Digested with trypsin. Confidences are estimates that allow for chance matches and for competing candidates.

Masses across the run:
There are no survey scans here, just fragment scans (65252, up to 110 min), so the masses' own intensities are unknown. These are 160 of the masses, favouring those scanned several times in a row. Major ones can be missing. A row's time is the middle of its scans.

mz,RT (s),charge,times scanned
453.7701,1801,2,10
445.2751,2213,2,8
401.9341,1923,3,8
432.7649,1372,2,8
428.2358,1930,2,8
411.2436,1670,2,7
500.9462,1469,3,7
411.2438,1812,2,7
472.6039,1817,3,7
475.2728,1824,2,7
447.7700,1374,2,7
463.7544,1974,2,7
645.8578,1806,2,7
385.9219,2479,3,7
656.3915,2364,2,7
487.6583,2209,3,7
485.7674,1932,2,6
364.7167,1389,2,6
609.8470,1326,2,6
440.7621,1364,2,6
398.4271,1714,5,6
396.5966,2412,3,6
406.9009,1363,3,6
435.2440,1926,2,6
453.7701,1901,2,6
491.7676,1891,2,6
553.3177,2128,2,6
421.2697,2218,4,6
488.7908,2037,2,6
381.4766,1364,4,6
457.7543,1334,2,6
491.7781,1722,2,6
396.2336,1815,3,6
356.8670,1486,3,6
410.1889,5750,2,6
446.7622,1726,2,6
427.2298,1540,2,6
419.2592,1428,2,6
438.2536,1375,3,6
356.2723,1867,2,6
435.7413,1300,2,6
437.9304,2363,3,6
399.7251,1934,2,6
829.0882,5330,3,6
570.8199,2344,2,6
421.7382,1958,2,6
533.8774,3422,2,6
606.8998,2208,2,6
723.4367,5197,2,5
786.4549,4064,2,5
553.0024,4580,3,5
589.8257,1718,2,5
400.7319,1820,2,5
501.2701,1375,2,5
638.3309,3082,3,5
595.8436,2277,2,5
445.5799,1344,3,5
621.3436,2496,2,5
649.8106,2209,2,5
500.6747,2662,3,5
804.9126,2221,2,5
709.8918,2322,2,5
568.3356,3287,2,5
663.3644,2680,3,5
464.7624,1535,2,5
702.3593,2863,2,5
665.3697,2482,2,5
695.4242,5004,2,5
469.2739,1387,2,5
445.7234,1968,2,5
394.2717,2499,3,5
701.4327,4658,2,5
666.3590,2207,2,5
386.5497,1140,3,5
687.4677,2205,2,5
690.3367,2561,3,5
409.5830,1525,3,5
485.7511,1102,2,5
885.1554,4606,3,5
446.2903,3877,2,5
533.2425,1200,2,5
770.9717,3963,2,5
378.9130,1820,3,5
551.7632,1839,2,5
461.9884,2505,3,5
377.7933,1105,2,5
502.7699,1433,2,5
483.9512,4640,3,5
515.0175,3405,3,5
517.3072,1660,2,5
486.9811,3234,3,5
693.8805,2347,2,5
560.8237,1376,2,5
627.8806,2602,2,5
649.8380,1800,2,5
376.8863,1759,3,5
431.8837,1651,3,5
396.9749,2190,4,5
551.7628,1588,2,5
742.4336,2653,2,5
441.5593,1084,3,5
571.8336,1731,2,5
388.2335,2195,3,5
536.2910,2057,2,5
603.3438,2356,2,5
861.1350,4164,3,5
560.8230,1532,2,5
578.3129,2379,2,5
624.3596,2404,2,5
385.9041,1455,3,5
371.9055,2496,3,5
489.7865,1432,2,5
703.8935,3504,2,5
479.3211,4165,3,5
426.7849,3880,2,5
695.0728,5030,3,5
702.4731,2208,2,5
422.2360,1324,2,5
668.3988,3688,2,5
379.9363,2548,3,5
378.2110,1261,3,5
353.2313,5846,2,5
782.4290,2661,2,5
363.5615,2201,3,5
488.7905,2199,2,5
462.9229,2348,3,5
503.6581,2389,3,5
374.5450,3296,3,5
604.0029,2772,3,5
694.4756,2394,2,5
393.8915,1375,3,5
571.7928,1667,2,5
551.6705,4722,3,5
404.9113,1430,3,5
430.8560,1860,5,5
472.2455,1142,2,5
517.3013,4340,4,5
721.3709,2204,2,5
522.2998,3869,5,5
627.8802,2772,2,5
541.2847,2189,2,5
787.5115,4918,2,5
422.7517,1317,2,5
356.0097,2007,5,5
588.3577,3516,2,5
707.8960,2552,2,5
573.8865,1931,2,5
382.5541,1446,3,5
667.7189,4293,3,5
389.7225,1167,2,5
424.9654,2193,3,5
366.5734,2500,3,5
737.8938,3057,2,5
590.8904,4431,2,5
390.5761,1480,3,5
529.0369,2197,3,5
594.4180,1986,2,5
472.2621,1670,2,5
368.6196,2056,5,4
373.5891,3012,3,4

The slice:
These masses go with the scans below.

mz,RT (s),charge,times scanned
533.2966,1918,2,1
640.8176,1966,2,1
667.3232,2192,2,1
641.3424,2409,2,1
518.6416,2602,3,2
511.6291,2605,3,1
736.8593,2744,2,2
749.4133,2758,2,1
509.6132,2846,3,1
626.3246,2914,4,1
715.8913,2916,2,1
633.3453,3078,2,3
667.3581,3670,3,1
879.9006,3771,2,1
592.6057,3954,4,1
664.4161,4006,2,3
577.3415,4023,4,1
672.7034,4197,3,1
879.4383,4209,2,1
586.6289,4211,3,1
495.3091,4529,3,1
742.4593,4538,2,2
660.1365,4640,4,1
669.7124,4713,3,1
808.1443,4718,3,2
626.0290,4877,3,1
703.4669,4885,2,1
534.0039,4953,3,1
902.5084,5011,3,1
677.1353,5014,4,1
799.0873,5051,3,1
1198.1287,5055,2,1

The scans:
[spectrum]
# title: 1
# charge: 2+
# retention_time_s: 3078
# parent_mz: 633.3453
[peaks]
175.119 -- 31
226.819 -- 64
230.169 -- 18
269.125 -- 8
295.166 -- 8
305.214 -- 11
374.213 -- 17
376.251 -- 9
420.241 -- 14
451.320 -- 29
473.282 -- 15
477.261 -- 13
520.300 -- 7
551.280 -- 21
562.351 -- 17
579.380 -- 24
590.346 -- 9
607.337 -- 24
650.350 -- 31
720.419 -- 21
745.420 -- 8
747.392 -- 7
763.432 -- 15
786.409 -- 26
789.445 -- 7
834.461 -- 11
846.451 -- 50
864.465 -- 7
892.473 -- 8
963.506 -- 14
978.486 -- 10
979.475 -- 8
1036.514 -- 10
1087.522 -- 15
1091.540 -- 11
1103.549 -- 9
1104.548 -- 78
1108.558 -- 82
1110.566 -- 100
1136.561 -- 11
First choice: [TMTpro]-DMVLEAQR
Confidence in the match: 99%
Matched peaks: 175.119 (y(1)); 374.213 (y(3)); 846.451 (y(7)); 420.241 (b(1)); 551.280 (b(2)); 650.350 (b(3)); 763.432 (b(4)); 892.473 (b(5)); 963.506 (b(6)); 745.420 (b(4)-18); 305.214 (intact tag)

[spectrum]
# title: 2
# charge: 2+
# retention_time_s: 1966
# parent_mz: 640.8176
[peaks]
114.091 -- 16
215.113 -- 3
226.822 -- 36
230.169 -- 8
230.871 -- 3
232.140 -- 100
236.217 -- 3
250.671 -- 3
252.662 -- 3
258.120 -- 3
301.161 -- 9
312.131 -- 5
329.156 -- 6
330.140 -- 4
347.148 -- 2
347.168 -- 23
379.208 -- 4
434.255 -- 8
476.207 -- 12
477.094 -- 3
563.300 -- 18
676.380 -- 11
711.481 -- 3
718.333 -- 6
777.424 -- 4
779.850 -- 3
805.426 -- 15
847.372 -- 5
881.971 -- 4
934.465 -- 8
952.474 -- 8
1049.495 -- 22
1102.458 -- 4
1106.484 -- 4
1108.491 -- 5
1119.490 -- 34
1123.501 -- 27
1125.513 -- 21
First choice: [TMTpro]-EEIEEN[Deamidated]GR
Confidence in the match: 99%
Matched peaks: 232.140 (y(2)); 347.168 (y(3)); 476.207 (y(4)); 718.333 (y(6)); 847.372 (y(7)); 434.255 (b(1)); 563.300 (b(2)); 676.380 (b(3)); 805.426 (b(4)); 934.465 (b(5)); 1049.495 (b(6)); 215.113 (y(2)-17); 329.156 (y(3)-18); 330.140 (y(3)-17); 777.424 (a(4))

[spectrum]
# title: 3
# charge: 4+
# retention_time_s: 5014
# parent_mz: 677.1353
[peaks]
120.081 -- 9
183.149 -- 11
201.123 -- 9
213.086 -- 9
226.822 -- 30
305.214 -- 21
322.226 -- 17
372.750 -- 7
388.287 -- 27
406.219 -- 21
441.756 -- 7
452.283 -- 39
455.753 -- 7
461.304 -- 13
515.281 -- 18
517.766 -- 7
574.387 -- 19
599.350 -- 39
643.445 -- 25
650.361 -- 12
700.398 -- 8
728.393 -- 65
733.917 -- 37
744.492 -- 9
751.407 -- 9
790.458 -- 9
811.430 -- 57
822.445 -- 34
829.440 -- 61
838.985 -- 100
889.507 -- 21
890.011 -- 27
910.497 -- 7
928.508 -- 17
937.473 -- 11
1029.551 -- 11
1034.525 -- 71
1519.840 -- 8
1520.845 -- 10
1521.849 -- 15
First choice: [TMTpro]-FFETVTPIK[TMTpro]PDATFVTQR
Confidence in the match: 99%
Matched peaks: 650.361 (y(5)); 751.407 (y(6)); 822.445 (y(7)); 937.473 (y(8)); 1034.525 (y(9)); 517.766 (y(9)(2+)); 733.917 (y(10)(2+)); 790.458 (y(11)(2+)); 838.985 (y(12)(2+)); 889.507 (y(13)(2+)); 452.283 (b(1)); 599.350 (b(2)); 728.393 (b(3)); 829.440 (b(4)); 928.508 (b(5)); 1029.551 (b(6)); 811.430 (b(4)-18); 910.497 (b(5)-18); 700.398 (a(3)); 201.123 (internal-TV); 213.086 (internal-PD); 643.445 (internal-PIK[TMTpro]); 744.492 (internal-TPIK[TMTpro]); 120.081 (imm(F)); 305.214 (intact tag); 890.011 (y(13)(2+) M+1)

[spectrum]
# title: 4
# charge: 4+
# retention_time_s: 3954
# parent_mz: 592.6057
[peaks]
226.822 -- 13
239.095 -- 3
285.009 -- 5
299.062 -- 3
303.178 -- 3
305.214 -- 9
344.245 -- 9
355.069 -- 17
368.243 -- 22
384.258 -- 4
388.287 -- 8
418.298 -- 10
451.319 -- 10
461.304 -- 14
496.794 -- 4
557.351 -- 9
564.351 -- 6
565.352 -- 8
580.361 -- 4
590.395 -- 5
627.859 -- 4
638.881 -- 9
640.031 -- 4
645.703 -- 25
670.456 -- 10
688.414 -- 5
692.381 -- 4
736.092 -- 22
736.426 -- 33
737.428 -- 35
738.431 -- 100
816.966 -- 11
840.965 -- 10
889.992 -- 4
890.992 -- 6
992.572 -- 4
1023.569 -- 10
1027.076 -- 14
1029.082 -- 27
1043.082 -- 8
First choice: [TMTpro]-IIRPLSEYVGAEQRK[TMTpro]
Confidence in the match: 99%
Matched peaks: 451.319 (y(1)); 368.243 (y(3)(2+)); 992.572 (y(6)); 496.794 (y(6)(2+)); 627.859 (y(8)(2+)); 692.381 (y(9)(2+)); 840.965 (y(12)(2+)); 418.298 (b(1)); 344.245 (b(3)(2+)); 557.351 (b(7)(2+)); 638.881 (b(8)(2+)); 688.414 (b(9)(2+)); 816.966 (b(12)(2+)); 590.395 (y(2)-17); 670.456 (b(3)-17); 384.258 (b(4)-17(2+)); 305.214 (intact tag)

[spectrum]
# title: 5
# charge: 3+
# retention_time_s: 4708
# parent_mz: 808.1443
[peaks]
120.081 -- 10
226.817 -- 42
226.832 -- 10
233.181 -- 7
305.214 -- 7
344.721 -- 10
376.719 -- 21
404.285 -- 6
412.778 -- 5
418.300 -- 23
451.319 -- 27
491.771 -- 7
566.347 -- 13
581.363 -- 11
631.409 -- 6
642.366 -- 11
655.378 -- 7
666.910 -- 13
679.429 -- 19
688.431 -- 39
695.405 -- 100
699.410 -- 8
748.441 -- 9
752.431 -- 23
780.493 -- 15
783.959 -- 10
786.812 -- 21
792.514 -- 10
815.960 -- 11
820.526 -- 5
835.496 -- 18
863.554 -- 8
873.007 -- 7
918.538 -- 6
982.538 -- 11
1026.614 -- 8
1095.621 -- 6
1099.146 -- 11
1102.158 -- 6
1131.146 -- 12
First choice: [TMTpro]-SK[TMTpro]PM[Oxidation]QSLYALLDK[TMTpro]
Confidence in the match: 99%
Matched peaks: 451.319 (y(1)); 566.347 (y(2)); 679.429 (y(3)); 792.514 (y(4)); 863.554 (y(5)); 1026.614 (y(6)); 412.778 (b(2)(2+)); 642.366 (b(6)(2+)); 815.960 (b(9)(2+)); 786.812 (prec-64(3+)); 305.214 (intact tag)
Another precursor seems to contribute: [TMTpro]-VINGFM[Oxidation]IQGGGFEPGM[Oxidation]K[TMTpro] (3+), giving 631.409 (b(3)); 655.378 (y(3)); 688.431 (b(4)); 752.431 (y(4)); 835.496 (b(5)); 982.538 (b(6)); 1095.621 (b(7))

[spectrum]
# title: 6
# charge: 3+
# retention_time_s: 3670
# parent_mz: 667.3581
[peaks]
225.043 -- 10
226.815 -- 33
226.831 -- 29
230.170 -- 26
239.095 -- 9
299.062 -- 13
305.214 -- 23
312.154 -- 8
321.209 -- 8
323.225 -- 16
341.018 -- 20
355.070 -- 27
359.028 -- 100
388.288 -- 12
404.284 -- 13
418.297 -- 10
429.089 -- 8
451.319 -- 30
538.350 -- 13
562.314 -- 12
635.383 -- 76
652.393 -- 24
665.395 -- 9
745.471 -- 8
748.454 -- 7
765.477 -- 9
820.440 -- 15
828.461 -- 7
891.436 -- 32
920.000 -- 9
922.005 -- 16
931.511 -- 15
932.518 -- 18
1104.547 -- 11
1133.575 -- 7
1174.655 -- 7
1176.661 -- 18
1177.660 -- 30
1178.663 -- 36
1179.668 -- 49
First choice: [TMTpro]-EQVDDVNMLNSK[TMTpro]
Confidence in the match: 99%
Matched peaks: 451.319 (y(1)); 538.350 (y(2)); 652.393 (y(3)); 765.477 (y(4)); 562.314 (b(2)); 891.436 (b(5)); 1104.547 (b(7)); 748.454 (y(4)-17); 305.214 (intact tag)

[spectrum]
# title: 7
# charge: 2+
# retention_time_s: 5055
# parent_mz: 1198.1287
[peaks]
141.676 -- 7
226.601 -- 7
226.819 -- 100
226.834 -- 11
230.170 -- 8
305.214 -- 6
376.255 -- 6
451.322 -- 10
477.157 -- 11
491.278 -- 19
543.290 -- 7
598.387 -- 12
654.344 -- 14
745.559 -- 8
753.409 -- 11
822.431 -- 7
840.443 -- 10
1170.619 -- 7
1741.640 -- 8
First choice: [TMTpro]-ADYVSITDDEALEAFK[TMTpro]
Confidence in the match: 90%
Matched peaks: 451.322 (y(1)); 598.387 (y(2)); 376.255 (b(1)); 491.278 (b(2)); 654.344 (b(3)); 753.409 (b(4)); 840.443 (b(5)); 822.431 (b(5)-18); 305.214 (intact tag)

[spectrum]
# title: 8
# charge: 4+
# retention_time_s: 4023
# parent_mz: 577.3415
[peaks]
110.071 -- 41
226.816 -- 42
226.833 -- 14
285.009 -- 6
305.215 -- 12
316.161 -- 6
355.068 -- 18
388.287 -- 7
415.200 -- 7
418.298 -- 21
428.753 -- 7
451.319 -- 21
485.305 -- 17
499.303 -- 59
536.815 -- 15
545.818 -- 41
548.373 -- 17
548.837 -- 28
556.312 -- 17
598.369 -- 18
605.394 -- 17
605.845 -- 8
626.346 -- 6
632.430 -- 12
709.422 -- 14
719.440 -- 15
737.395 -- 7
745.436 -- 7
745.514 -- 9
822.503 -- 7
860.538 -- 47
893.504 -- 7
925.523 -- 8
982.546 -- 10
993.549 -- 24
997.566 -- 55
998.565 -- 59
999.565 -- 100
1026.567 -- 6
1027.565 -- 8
First choice: [TMTpro]-LLTLDHVVPASHNGPK[TMTpro]
Confidence in the match: 99%
Matched peaks: 451.319 (y(1)); 548.373 (y(2)); 605.394 (y(3)); 719.440 (y(4)); 428.753 (y(5)(2+)); 556.312 (y(8)(2+)); 605.845 (y(9)(2+)); 418.298 (b(1)); 632.430 (b(3)); 745.514 (b(4)); 860.538 (b(5)); 499.303 (b(6)(2+)); 548.837 (b(7)(2+)); 598.369 (b(8)(2+)); 925.523 (y(6)-18); 110.071 (imm(H)); 305.215 (intact tag)

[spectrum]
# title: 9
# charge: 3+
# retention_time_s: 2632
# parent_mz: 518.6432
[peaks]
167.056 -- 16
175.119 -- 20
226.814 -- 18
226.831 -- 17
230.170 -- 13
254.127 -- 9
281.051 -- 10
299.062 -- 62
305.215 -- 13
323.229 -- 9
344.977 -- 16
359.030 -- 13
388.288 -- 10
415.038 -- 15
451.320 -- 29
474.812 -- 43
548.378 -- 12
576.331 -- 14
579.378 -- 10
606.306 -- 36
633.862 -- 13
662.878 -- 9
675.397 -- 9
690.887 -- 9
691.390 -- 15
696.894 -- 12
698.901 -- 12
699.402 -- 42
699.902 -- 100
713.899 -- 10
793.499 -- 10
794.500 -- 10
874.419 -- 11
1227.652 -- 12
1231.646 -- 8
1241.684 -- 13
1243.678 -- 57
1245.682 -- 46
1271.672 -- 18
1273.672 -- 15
First choice: [TMTpro]-GEDVEK[TMTpro]LR
Confidence in the match: 90%
Matched peaks: 175.119 (y(1)); 474.812 (y(5)(2+)); 606.306 (b(3)); 633.862 (b(6)(2+)); 305.215 (intact tag)

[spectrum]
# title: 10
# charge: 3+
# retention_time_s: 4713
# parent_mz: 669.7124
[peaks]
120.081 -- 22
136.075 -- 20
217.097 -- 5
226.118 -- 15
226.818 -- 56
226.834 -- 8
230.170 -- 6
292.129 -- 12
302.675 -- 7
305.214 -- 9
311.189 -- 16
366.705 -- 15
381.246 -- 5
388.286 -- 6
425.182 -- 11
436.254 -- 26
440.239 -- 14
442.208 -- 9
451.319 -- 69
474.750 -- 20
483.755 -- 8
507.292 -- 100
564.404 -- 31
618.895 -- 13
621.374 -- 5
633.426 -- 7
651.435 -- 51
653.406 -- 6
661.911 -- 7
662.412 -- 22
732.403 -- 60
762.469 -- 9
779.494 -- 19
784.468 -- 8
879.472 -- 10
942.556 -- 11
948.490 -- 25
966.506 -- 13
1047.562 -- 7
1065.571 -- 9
First choice: [TMTpro]-MAPQFSVYQSLK[TMTpro]
Confidence in the match: 99%
Matched peaks: 451.319 (y(1)); 564.404 (y(2)); 651.435 (y(3)); 779.494 (y(4)); 942.556 (y(5)); 436.254 (b(1)); 507.292 (b(2)); 732.403 (b(4)); 879.472 (b(5)); 966.506 (b(6)); 1065.571 (b(7)); 633.426 (y(3)-18); 762.469 (y(4)-17); 381.246 (y(4)-18(2+)); 948.490 (b(6)-18); 1047.562 (b(7)-18); 226.118 (internal-PQ); 292.129 (internal-YQ); 120.081 (imm(F)); 136.075 (imm(Y)); 305.214 (intact tag)

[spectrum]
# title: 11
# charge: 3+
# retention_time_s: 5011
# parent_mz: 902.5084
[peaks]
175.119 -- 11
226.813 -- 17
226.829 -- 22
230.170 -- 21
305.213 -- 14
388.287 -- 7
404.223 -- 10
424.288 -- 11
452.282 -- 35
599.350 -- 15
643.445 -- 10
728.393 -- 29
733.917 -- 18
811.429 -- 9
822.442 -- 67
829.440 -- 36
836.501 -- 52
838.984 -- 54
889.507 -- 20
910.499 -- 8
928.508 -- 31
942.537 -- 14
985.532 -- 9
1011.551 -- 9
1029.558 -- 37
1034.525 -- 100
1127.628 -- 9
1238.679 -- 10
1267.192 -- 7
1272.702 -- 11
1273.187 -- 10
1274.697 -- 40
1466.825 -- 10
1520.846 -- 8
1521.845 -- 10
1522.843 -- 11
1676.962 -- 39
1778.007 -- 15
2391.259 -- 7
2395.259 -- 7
Same neutral mass as scan 3, at another charge and at about the same time. Shared peaks include scan 3's b(4), b(5), b(6), y(7), y(9), y(10)(2+), y(12)(2+) and y(13)(2+).
First choice: [TMTpro]-FFETVTPIK[TMTpro]PDATFVTQR
Confidence in the match: 99%
Matched peaks: 175.119 (y(1)); 404.223 (y(3)); 822.442 (y(7)); 1034.525 (y(9)); 1466.825 (y(10)); 733.917 (y(10)(2+)); 1676.962 (y(12)); 838.984 (y(12)(2+)); 1778.007 (y(13)); 889.507 (y(13)(2+)); 1127.628 (y(17)(2+)); 452.282 (b(1)); 599.350 (b(2)); 728.393 (b(3)); 829.440 (b(4)); 928.508 (b(5)); 1029.558 (b(6)); 836.501 (b(9)(2+)); 942.537 (b(11)(2+)); 811.429 (b(4)-18); 910.499 (b(5)-18); 1011.551 (b(6)-18); 424.288 (a(1)); 643.445 (internal-PIK[TMTpro]); 305.213 (intact tag)

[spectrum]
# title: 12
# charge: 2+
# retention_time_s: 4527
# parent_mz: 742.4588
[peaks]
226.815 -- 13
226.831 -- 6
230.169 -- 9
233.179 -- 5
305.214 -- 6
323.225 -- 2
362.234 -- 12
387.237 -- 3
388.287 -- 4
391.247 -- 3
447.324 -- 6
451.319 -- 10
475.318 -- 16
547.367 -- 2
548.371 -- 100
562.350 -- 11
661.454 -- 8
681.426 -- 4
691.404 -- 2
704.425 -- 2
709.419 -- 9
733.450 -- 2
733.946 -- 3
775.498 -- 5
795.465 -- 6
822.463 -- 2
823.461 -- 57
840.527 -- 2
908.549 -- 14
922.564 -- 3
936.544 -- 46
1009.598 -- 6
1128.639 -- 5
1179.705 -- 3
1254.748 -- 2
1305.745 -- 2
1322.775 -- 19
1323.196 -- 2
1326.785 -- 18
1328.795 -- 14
First choice: [TMTpro]-GISFNIPK[TMTpro]
Confidence in the match: 50%
Also possible: [TMTpro]-GISFNLPK[TMTpro], probability 50%
These differ only by I and L, which have the same mass.
Matched peaks (best match): 451.319 (y(1)); 548.371 (y(2)); 661.454 (y(3)); 775.498 (y(4)); 922.564 (y(5)); 1009.598 (y(6)); 362.234 (b(1)); 475.318 (b(2)); 562.350 (b(3)); 709.419 (b(4)); 823.461 (b(5)); 936.544 (b(6)); 691.404 (b(4)-18); 447.324 (a(2)); 681.426 (a(4)); 795.465 (a(5)); 908.549 (a(6)); 733.450 (prec-18(2+)); 733.946 (prec-17(2+)); 305.214 (intact tag)

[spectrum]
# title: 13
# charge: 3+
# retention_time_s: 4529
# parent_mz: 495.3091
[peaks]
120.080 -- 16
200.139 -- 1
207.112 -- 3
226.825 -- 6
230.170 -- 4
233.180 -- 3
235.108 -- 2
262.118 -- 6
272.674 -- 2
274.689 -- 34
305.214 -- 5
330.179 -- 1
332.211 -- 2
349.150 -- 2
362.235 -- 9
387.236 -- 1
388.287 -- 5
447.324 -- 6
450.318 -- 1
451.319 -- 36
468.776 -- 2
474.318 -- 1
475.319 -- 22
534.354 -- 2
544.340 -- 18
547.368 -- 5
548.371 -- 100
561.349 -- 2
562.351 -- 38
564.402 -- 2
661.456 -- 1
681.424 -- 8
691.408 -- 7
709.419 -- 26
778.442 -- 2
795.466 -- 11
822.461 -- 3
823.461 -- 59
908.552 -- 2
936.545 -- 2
First choice: [TMTpro]-GISFNIPK[TMTpro]
Confidence in the match: 50%
Also possible: [TMTpro]-GISFNLPK[TMTpro], probability 50%
These differ only by I and L, which have the same mass.
Matched peaks (best match): 451.319 (y(1)); 548.371 (y(2)); 274.689 (y(2)(2+)); 661.456 (y(3)); 362.235 (b(1)); 475.319 (b(2)); 562.351 (b(3)); 709.419 (b(4)); 823.461 (b(5)); 936.545 (b(6)); 544.340 (b(3)-18); 691.408 (b(4)-18); 447.324 (a(2)); 534.354 (a(3)); 681.424 (a(4)); 795.466 (a(5)); 908.552 (a(6)); 207.112 (internal-SF-28); 235.108 (internal-SF); 262.118 (internal-FN); 349.150 (internal-SFN); 120.080 (imm(F)); 305.214 (intact tag)

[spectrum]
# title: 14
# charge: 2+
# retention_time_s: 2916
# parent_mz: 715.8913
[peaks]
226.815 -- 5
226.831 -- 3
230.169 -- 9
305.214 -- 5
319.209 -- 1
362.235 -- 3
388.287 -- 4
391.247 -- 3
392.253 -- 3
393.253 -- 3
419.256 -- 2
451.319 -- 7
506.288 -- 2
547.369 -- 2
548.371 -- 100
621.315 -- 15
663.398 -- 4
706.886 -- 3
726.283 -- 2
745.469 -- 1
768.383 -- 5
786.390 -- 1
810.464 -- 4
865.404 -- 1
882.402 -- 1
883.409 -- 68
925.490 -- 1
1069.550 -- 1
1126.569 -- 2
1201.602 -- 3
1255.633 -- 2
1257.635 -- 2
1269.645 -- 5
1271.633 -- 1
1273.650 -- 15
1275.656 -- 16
First choice: [TMTpro]-GGSDFDPK[TMTpro]
Confidence in the match: 99%
Matched peaks: 451.319 (y(1)); 548.371 (y(2)); 663.398 (y(3)); 810.464 (y(4)); 925.490 (y(5)); 1069.550 (y(7)); 362.235 (b(1)); 419.256 (b(2)); 506.288 (b(3)); 621.315 (b(4)); 768.383 (b(5)); 883.409 (b(6)); 865.404 (b(6)-18); 706.886 (prec-18(2+)); 305.214 (intact tag)

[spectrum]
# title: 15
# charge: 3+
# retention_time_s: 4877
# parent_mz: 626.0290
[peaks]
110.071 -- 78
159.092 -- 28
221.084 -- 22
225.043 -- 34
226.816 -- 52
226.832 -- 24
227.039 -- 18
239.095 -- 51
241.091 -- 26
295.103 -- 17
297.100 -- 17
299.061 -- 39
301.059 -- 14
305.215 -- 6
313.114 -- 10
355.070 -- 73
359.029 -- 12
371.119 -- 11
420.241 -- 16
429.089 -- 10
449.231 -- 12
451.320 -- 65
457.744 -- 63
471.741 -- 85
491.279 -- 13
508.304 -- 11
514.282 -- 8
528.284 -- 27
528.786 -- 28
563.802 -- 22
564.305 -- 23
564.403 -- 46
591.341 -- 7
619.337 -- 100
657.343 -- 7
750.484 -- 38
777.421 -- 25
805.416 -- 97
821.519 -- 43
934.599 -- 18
First choice: [TMTpro]-DAQWHLAWLK[TMTpro]
Confidence in the match: 99%
Matched peaks: 451.320 (y(1)); 564.403 (y(2)); 750.484 (y(3)); 821.519 (y(4)); 934.599 (y(5)); 420.241 (b(1)); 491.279 (b(2)); 619.337 (b(3)); 805.416 (b(4)); 471.741 (b(5)(2+)); 528.284 (b(6)(2+)); 563.802 (b(7)(2+)); 591.341 (a(3)); 777.421 (a(4)); 110.071 (imm(H)); 159.092 (imm(W)); 305.215 (intact tag); 528.786 (b(6)(2+) M+1); 564.305 (b(7)(2+) M+1)

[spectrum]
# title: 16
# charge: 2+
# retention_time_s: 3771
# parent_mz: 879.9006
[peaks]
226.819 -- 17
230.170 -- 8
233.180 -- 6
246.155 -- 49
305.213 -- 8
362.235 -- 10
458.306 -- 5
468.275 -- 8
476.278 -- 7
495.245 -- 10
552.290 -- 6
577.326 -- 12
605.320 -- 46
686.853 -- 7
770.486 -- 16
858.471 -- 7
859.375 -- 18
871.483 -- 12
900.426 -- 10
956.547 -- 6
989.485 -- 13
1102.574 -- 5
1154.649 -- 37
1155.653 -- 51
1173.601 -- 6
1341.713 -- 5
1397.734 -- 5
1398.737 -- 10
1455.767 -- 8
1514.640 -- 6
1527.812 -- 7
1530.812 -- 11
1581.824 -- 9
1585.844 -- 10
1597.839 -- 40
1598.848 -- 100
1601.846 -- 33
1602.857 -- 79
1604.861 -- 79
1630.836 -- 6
First choice: [TMTpro]-YTESDYGMFDAR
Confidence in the match: 90%
Matched peaks: 246.155 (y(2)); 859.375 (y(7)); 468.275 (b(1)); 900.426 (b(5)); 305.213 (intact tag)
Another precursor seems to contribute: [TMTpro]-GGGEPTGELAQALVR (2+), giving 458.306 (y(4)); 476.278 (b(3)); 605.320 (b(4)); 770.486 (y(7)); 956.547 (y(9)); 989.485 (b(8)); 1102.574 (b(9)); 1154.649 (y(11)); 1173.601 (b(10)); 1397.734 (y(14))

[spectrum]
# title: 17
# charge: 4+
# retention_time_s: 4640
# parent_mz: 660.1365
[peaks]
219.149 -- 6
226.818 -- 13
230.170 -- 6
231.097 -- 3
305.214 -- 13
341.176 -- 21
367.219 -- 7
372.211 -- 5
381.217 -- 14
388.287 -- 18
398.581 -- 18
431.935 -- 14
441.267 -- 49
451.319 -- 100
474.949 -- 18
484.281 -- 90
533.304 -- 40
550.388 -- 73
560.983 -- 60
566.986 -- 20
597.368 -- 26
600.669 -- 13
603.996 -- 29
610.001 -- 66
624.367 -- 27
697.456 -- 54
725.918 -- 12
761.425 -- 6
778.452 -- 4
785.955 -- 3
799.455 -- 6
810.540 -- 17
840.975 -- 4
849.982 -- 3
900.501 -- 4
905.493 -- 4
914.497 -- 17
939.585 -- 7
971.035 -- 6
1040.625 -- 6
First choice: [TMTpro]-FATHK[TMTpro]QEFTELFVK[TMTpro]
Confidence in the match: 99%
Matched peaks: 451.319 (y(1)); 550.388 (y(2)); 697.456 (y(3)); 810.540 (y(4)); 939.585 (y(5)); 1040.625 (y(6)); 624.367 (b(3)); 761.425 (b(4)); 381.217 (b(4)(2+)); 597.368 (b(5)(2+)); 398.581 (b(5)(3+)); 441.267 (b(6)(3+)); 725.918 (b(7)(2+)); 484.281 (b(7)(3+)); 799.455 (b(8)(2+)); 533.304 (b(8)(3+)); 849.982 (b(9)(2+)); 566.986 (b(9)(3+)); 914.497 (b(10)(2+)); 610.001 (b(10)(3+)); 971.035 (b(11)(2+)); 372.211 (b(4)-18(2+)); 840.975 (b(9)-18(2+)); 905.493 (b(10)-18(2+)); 231.097 (internal-TE); 305.214 (intact tag)

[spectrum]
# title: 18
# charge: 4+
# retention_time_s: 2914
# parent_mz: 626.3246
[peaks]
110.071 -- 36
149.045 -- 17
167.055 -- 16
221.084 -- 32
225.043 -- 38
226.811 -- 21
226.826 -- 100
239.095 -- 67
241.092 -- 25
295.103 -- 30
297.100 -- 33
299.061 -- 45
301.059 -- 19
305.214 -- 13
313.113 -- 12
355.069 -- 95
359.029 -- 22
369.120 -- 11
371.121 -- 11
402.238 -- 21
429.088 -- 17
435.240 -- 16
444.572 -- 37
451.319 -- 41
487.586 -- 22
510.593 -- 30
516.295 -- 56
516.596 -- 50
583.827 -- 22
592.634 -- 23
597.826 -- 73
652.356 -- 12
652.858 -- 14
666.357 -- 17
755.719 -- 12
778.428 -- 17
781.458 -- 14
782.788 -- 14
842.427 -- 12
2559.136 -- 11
First choice: [TMTpro]-RLNDVEYHESIDEM[Oxidation]K[TMTpro]
Confidence in the match: 99%
Matched peaks: 451.319 (y(1)); 842.427 (y(4)); 402.238 (b(4)(2+)); 516.295 (b(6)(2+)); 597.826 (b(7)(2+)); 666.357 (b(8)(2+)); 444.572 (b(8)(3+)); 487.586 (b(9)(3+)); 516.596 (b(10)(3+)); 592.634 (b(12)(3+)); 778.428 (y(4)-64); 110.071 (imm(H)); 305.214 (intact tag)

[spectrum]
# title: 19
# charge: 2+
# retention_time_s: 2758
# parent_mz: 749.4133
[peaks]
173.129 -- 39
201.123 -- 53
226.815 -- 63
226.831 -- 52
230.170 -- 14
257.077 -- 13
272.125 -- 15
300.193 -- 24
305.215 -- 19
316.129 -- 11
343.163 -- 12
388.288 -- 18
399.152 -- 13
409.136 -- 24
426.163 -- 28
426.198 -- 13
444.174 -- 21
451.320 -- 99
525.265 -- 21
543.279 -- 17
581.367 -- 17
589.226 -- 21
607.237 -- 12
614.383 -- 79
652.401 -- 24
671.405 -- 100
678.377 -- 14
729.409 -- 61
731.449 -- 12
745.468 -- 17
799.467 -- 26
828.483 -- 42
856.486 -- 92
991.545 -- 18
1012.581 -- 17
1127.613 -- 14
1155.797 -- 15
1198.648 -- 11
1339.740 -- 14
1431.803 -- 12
First choice: TVVADGVGQGYK[TMTpro]
Confidence in the match: 99%
Matched peaks: 451.320 (y(1)); 614.383 (y(2)); 671.405 (y(3)); 799.467 (y(4)); 856.486 (y(5)); 1012.581 (y(7)); 1127.613 (y(8)); 1198.648 (y(9)); 201.123 (b(2)); 300.193 (b(3)); 543.279 (b(6)); 525.265 (b(6)-18); 173.129 (a(2)); 272.125 (internal-DGV); 343.163 (internal-VADG); 305.215 (intact tag)

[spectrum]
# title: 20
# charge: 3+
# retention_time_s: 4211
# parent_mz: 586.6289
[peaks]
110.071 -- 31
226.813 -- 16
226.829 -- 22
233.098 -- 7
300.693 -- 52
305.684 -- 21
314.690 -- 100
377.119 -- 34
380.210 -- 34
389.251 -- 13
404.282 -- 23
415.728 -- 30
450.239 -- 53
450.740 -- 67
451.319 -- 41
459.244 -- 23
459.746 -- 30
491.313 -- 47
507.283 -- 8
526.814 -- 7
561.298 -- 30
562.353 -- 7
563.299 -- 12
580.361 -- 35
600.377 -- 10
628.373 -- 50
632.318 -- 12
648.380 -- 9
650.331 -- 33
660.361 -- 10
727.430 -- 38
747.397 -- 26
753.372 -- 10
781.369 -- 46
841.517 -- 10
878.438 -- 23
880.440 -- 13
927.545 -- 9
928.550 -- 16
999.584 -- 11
First choice: [TMTpro]-EESMVMSVGDTLR
Confidence in the match: 99%
Matched peaks: 389.251 (y(3)); 561.298 (y(5)); 660.361 (y(6)); 747.397 (y(7)); 878.438 (y(8)); 563.299 (b(2)); 650.331 (b(3)); 781.369 (b(4)); 880.440 (b(5)); 632.318 (b(3)-18); 753.372 (a(4))

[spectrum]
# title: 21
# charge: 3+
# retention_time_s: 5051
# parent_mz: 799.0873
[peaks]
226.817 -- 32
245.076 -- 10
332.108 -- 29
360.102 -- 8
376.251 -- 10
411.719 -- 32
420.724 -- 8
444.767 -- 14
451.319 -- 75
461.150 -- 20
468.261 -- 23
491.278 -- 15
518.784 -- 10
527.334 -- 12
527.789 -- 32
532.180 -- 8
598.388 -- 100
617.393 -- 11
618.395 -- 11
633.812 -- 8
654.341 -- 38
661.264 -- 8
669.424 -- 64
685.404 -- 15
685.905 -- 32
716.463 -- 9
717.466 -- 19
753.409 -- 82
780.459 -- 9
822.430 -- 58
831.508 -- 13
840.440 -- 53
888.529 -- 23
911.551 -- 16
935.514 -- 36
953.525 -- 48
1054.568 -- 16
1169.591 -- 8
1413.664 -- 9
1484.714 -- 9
The same neutral mass as scan 7, in a different charge state and at about the same time. The peaks in common include that scan's b(1), b(2), b(3), b(4), b(5), y(1) and y(2).
First choice: [TMTpro]-ADYVSITDDEALEAFK[TMTpro]
Confidence in the match: 99%
Matched peaks: 451.319 (y(1)); 598.388 (y(2)); 669.424 (y(3)); 911.551 (y(5)); 376.251 (b(1)); 491.278 (b(2)); 654.341 (b(3)); 753.409 (b(4)); 840.440 (b(5)); 953.525 (b(6)); 1054.568 (b(7)); 1169.591 (b(8)); 1413.664 (b(10)); 1484.714 (b(11)); 780.459 (y(4)-18); 822.430 (b(5)-18); 935.514 (b(6)-18); 245.076 (internal-DE); 332.108 (internal-TDD); 360.102 (internal-DDE); 461.150 (internal-TDDE)

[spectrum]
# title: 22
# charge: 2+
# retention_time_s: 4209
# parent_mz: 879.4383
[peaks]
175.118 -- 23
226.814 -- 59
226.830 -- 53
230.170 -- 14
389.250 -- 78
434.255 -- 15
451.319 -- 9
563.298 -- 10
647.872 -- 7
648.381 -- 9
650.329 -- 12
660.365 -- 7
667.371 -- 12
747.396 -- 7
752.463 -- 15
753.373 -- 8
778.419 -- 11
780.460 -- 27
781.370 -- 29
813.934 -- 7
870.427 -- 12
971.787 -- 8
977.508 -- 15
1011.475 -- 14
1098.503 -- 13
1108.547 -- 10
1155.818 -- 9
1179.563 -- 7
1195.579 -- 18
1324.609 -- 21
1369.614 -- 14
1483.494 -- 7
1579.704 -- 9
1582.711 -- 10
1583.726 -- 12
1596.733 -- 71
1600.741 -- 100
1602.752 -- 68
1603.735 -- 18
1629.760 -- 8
The same neutral mass as scan 20, at another charge and at about the same time. Shared peaks include scan 20's b(2), b(3), b(4), y(3), y(6) and y(7).
First choice: [TMTpro]-EESMVMSVGDTLR
Confidence in the match: 99%
Matched peaks: 175.118 (y(1)); 389.250 (y(3)); 660.365 (y(6)); 747.396 (y(7)); 977.508 (y(9)); 1108.547 (y(10)); 1195.579 (y(11)); 1324.609 (y(12)); 434.255 (b(1)); 563.298 (b(2)); 650.329 (b(3)); 781.370 (b(4)); 1011.475 (b(6)); 1098.503 (b(7)); 1369.614 (b(10)); 1179.563 (b(8)-18); 753.373 (a(4)); 870.427 (prec-18(2+))

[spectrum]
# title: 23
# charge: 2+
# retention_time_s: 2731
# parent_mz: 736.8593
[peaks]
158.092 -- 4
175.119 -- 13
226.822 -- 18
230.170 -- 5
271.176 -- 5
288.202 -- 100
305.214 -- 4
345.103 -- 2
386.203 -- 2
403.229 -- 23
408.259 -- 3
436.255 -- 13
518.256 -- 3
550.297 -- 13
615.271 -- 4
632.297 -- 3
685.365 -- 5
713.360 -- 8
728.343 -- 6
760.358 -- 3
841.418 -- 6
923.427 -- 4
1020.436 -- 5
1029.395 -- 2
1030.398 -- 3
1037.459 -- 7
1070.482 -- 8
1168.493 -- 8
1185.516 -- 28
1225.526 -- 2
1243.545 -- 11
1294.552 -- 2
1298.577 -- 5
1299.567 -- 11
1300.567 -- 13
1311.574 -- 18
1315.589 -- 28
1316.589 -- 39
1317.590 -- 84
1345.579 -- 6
First choice: [TMTpro]-MNYQNDDLR
Confidence in the match: 99%
Matched peaks: 175.119 (y(1)); 288.202 (y(2)); 403.229 (y(3)); 518.256 (y(4)); 632.297 (y(5)); 760.358 (y(6)); 923.427 (y(7)); 1037.459 (y(8)); 436.255 (b(1)); 550.297 (b(2)); 713.360 (b(3)); 841.418 (b(4)); 1070.482 (b(6)); 1185.516 (b(7)); 158.092 (y(1)-17); 271.176 (y(2)-17); 386.203 (y(3)-17); 615.271 (y(5)-17); 1020.436 (y(8)-17); 1168.493 (b(7)-17); 408.259 (a(1)); 685.365 (a(3)); 728.343 (prec-17(2+)); 345.103 (internal-NDD); 305.214 (intact tag)

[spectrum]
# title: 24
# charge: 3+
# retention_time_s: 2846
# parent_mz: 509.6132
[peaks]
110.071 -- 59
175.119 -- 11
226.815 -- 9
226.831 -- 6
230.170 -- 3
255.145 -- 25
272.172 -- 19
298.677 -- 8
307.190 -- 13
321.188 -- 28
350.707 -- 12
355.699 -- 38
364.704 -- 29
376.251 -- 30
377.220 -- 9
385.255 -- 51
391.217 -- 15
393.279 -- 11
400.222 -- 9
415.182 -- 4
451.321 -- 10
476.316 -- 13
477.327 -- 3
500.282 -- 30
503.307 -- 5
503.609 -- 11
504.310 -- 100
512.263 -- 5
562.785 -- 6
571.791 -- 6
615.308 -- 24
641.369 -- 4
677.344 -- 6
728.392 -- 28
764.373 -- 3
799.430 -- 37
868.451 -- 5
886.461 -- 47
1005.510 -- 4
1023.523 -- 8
First choice: [TMTpro]-AQHSALDDIPR
Confidence in the match: 99%
Matched peaks: 175.119 (y(1)); 272.172 (y(2)); 385.255 (y(3)); 500.282 (y(4)); 615.308 (y(5)); 886.461 (y(8)); 1023.523 (y(9)); 512.263 (y(9)(2+)); 376.251 (b(1)); 504.310 (b(2)); 641.369 (b(3)); 321.188 (b(3)(2+)); 364.704 (b(4)(2+)); 799.430 (b(5)); 400.222 (b(5)(2+)); 571.791 (b(8)(2+)); 255.145 (y(2)-17); 868.451 (y(8)-18); 1005.510 (y(9)-18); 355.699 (b(4)-18(2+)); 391.217 (b(5)-18(2+)); 562.785 (b(8)-18(2+)); 476.316 (a(2)); 503.609 (prec-18(3+)); 415.182 (internal-ALDD); 110.071 (imm(H))

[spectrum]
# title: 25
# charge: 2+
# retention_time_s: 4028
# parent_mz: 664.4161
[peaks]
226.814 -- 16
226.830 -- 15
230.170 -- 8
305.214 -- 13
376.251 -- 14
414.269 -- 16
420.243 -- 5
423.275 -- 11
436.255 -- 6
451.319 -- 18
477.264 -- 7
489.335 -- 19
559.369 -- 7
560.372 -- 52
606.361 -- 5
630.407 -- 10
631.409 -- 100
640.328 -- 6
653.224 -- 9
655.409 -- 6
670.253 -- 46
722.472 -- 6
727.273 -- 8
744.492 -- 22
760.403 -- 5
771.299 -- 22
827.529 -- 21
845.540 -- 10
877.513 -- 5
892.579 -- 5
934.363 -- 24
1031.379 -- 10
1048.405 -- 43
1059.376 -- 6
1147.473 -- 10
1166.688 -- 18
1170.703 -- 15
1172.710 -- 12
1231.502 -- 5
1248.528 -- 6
First choice: [TMTpro]-MGISALK[TMTpro]
Confidence in the match: 65%
Matched peaks: 451.319 (y(1)); 722.472 (y(4)); 892.579 (y(6)); 436.255 (b(1)); 606.361 (b(3)); 877.513 (b(6)); 655.409 (prec-18(2+)); 305.214 (intact tag)

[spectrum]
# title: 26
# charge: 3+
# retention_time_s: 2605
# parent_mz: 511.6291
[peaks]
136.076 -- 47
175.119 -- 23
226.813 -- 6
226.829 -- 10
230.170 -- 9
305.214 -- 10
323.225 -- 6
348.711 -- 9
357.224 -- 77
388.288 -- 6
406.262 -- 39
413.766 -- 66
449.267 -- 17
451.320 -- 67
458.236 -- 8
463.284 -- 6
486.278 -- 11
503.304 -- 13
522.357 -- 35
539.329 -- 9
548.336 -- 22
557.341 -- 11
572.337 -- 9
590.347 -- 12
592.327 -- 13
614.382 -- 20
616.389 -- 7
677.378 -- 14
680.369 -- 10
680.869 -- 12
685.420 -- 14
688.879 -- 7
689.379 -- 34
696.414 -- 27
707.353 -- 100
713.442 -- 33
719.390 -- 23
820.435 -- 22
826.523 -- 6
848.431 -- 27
First choice: [TMTpro]-TGEDIPITARR
Confidence in the match: 99%
Matched peaks: 175.119 (y(1)); 503.304 (y(4)); 616.389 (y(5)); 713.442 (y(6)); 357.224 (y(6)(2+)); 826.523 (y(7)); 413.766 (y(7)(2+)); 406.262 (b(1)); 463.284 (b(2)); 592.327 (b(3)); 707.353 (b(4)); 820.435 (b(5)); 486.278 (y(4)-17); 696.414 (y(6)-17); 348.711 (y(6)-17(2+)); 539.329 (internal-PITAR); 305.214 (intact tag)

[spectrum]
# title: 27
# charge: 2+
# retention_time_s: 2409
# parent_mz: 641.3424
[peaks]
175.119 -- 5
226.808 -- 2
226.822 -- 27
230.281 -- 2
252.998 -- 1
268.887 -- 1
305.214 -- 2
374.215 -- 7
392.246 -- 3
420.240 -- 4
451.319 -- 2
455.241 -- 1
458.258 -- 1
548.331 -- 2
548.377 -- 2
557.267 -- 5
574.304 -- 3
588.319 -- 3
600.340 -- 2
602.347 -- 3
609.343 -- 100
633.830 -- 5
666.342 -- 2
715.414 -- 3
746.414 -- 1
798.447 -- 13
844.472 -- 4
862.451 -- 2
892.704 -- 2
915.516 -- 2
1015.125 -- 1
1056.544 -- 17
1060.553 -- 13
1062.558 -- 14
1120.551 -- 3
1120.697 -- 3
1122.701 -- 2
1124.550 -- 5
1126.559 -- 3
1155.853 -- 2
Against scan 1, the neutral mass is about 15.99 Da heavier. Shared peaks include that scan's b(1), y(1) and y(3). Moved by the same mass: that scan's b(3) to 666.342, y(7) to 862.451.
First choice: [TMTpro]-DM[Oxidation]VLEAQR
Confidence in the match: 90%
Matched peaks: 175.119 (y(1)); 374.215 (y(3)); 715.414 (y(6)); 862.451 (y(7)); 420.240 (b(1)); 666.342 (b(3)); 798.447 (y(7)-64); 602.347 (b(3)-64); 844.472 (b(5)-64); 915.516 (b(6)-64); 392.246 (a(1)); 609.343 (prec-64(2+)); 305.214 (intact tag)

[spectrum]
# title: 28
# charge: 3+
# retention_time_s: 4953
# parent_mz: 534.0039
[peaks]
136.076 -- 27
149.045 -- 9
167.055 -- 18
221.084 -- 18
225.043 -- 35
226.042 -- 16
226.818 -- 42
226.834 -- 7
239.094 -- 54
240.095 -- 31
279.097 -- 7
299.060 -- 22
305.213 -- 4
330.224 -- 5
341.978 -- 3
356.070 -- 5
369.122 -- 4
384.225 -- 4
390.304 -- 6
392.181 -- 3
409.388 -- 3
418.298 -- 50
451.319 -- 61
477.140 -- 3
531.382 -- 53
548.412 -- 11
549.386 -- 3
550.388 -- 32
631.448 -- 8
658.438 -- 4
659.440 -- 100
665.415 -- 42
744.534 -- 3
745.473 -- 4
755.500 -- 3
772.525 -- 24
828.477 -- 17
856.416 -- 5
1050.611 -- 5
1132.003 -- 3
First choice: [TMTpro]-LLQIYDVK[TMTpro]
Confidence in the match: 99%
Matched peaks: 451.319 (y(1)); 550.388 (y(2)); 665.415 (y(3)); 828.477 (y(4)); 418.298 (b(1)); 531.382 (b(2)); 659.440 (b(3)); 772.525 (b(4)); 1050.611 (b(6)); 755.500 (b(4)-17); 390.304 (a(1)); 631.448 (a(3)); 744.534 (a(4)); 279.097 (internal-YD); 392.181 (internal-IYD); 136.076 (imm(Y)); 305.213 (intact tag)

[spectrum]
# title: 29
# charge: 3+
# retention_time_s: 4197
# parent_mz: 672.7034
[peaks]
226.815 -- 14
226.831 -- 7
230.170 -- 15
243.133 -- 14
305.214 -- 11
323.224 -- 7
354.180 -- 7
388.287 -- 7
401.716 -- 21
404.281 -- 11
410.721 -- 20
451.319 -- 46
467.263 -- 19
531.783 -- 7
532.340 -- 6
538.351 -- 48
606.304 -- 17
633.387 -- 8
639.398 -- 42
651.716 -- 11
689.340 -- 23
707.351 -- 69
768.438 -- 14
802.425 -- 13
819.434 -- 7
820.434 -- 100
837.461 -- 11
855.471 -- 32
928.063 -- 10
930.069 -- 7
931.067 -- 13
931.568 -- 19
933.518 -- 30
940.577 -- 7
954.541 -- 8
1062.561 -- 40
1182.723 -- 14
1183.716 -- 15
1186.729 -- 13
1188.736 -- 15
First choice: [TMTpro]-DADTLLEVSETSK[TMTpro]
Confidence in the match: 99%
Matched peaks: 451.319 (y(1)); 538.351 (y(2)); 639.398 (y(3)); 768.438 (y(4)); 855.471 (y(5)); 954.541 (y(6)); 606.304 (b(3)); 707.351 (b(4)); 820.434 (b(5)); 933.518 (b(6)); 1062.561 (b(7)); 837.461 (y(5)-18); 689.340 (b(4)-18); 802.425 (b(5)-18); 243.133 (internal-LE); 305.214 (intact tag)

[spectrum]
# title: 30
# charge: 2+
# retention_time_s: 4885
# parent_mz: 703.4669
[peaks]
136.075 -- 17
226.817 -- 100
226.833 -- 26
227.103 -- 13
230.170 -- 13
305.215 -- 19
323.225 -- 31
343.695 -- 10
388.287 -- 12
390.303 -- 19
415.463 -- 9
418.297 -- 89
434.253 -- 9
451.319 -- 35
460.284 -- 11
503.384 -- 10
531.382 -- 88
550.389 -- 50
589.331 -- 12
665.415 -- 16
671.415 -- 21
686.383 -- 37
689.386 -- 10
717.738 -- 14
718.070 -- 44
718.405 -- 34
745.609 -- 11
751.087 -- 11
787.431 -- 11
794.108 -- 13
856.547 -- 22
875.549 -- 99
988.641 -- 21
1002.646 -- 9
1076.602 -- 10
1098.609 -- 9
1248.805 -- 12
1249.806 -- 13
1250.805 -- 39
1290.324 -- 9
First choice: [TMTpro]-LIPIDVK[TMTpro]
Confidence in the match: 65%
Matched peaks: 451.319 (y(1)); 550.389 (y(2)); 665.415 (y(3)); 875.549 (y(5)); 988.641 (y(6)); 418.297 (b(1)); 531.382 (b(2)); 856.547 (b(5)); 390.303 (a(1)); 503.384 (a(2)); 305.215 (intact tag)

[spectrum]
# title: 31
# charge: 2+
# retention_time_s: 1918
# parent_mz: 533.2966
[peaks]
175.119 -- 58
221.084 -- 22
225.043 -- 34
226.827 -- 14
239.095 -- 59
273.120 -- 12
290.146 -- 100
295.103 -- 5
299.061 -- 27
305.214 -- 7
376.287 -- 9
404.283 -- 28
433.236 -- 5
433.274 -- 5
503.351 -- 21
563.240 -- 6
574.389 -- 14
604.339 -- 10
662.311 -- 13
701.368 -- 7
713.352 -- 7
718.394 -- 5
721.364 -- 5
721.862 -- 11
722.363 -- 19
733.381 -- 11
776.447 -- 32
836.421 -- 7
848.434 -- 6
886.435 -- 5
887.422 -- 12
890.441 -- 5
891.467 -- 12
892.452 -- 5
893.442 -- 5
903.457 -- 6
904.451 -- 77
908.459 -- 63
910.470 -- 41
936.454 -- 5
First choice: [TMTpro]-VVASDDR
Confidence in the match: 98%
Matched peaks: 175.119 (y(1)); 290.146 (y(2)); 563.240 (y(5)); 662.311 (y(6)); 404.283 (b(1)); 503.351 (b(2)); 574.389 (b(3)); 776.447 (b(5)); 891.467 (b(6)); 273.120 (y(2)-17); 376.287 (a(1)); 305.214 (intact tag)

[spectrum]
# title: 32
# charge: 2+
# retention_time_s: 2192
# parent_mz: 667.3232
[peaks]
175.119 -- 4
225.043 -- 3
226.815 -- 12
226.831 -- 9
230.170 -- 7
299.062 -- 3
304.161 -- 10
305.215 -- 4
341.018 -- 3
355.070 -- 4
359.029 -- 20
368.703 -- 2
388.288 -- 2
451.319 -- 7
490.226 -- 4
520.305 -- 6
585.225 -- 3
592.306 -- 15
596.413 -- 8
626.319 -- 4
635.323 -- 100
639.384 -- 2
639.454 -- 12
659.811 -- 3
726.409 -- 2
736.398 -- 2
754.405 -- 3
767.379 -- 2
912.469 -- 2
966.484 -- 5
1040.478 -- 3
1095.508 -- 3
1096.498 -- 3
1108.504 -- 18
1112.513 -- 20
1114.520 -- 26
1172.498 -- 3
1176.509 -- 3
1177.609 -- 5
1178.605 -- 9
First choice: [TMTpro]-GSAFSM[Oxidation]EER
Confidence in the match: 90%
Matched peaks: 175.119 (y(1)); 304.161 (y(2)); 520.305 (b(3)); 754.405 (b(5)); 736.398 (b(5)-18); 966.484 (b(7)-64); 726.409 (a(5)); 635.323 (prec-64(2+)); 305.215 (intact tag)

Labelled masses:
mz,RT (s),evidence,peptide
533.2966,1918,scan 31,[TMTpro]-VVASDDR
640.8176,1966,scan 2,[TMTpro]-EEIEEN[Deamidated]GR
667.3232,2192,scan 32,[TMTpro]-GSAFSM[Oxidation]EER
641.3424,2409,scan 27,[TMTpro]-DM[Oxidation]VLEAQR
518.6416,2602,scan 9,[TMTpro]-GEDVEK[TMTpro]LR
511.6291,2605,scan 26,[TMTpro]-TGEDIPITARR
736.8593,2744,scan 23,[TMTpro]-MNYQNDDLR
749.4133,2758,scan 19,TVVADGVGQGYK[TMTpro]
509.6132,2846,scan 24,[TMTpro]-AQHSALDDIPR
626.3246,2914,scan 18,[TMTpro]-RLNDVEYHESIDEM[Oxidation]K[TMTpro]
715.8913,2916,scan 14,[TMTpro]-GGSDFDPK[TMTpro]
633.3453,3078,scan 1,[TMTpro]-DMVLEAQR
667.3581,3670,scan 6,[TMTpro]-EQVDDVNMLNSK[TMTpro]
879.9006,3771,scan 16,[TMTpro]-YTESDYGMFDAR
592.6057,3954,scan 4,[TMTpro]-IIRPLSEYVGAEQRK[TMTpro]
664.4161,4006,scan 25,[TMTpro]-MGISALK[TMTpro] (uncertain)
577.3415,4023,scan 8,[TMTpro]-LLTLDHVVPASHNGPK[TMTpro]
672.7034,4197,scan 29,[TMTpro]-DADTLLEVSETSK[TMTpro]
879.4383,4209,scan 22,[TMTpro]-EESMVMSVGDTLR
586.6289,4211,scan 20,[TMTpro]-EESMVMSVGDTLR
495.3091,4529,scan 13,[TMTpro]-GISFNIPK[TMTpro] (I or L uncertain)
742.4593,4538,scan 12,[TMTpro]-GISFNIPK[TMTpro] (I or L uncertain)
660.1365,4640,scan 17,[TMTpro]-FATHK[TMTpro]QEFTELFVK[TMTpro]
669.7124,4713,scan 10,[TMTpro]-MAPQFSVYQSLK[TMTpro]
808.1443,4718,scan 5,[TMTpro]-SK[TMTpro]PM[Oxidation]QSLYALLDK[TMTpro]
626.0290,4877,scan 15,[TMTpro]-DAQWHLAWLK[TMTpro]
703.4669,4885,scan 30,[TMTpro]-LIPIDVK[TMTpro] (uncertain)
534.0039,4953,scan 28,[TMTpro]-LLQIYDVK[TMTpro]
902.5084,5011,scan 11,[TMTpro]-FFETVTPIK[TMTpro]PDATFVTQR
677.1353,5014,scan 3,[TMTpro]-FFETVTPIK[TMTpro]PDATFVTQR
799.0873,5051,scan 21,[TMTpro]-ADYVSITDDEALEAFK[TMTpro]
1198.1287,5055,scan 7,[TMTpro]-ADYVSITDDEALEAFK[TMTpro]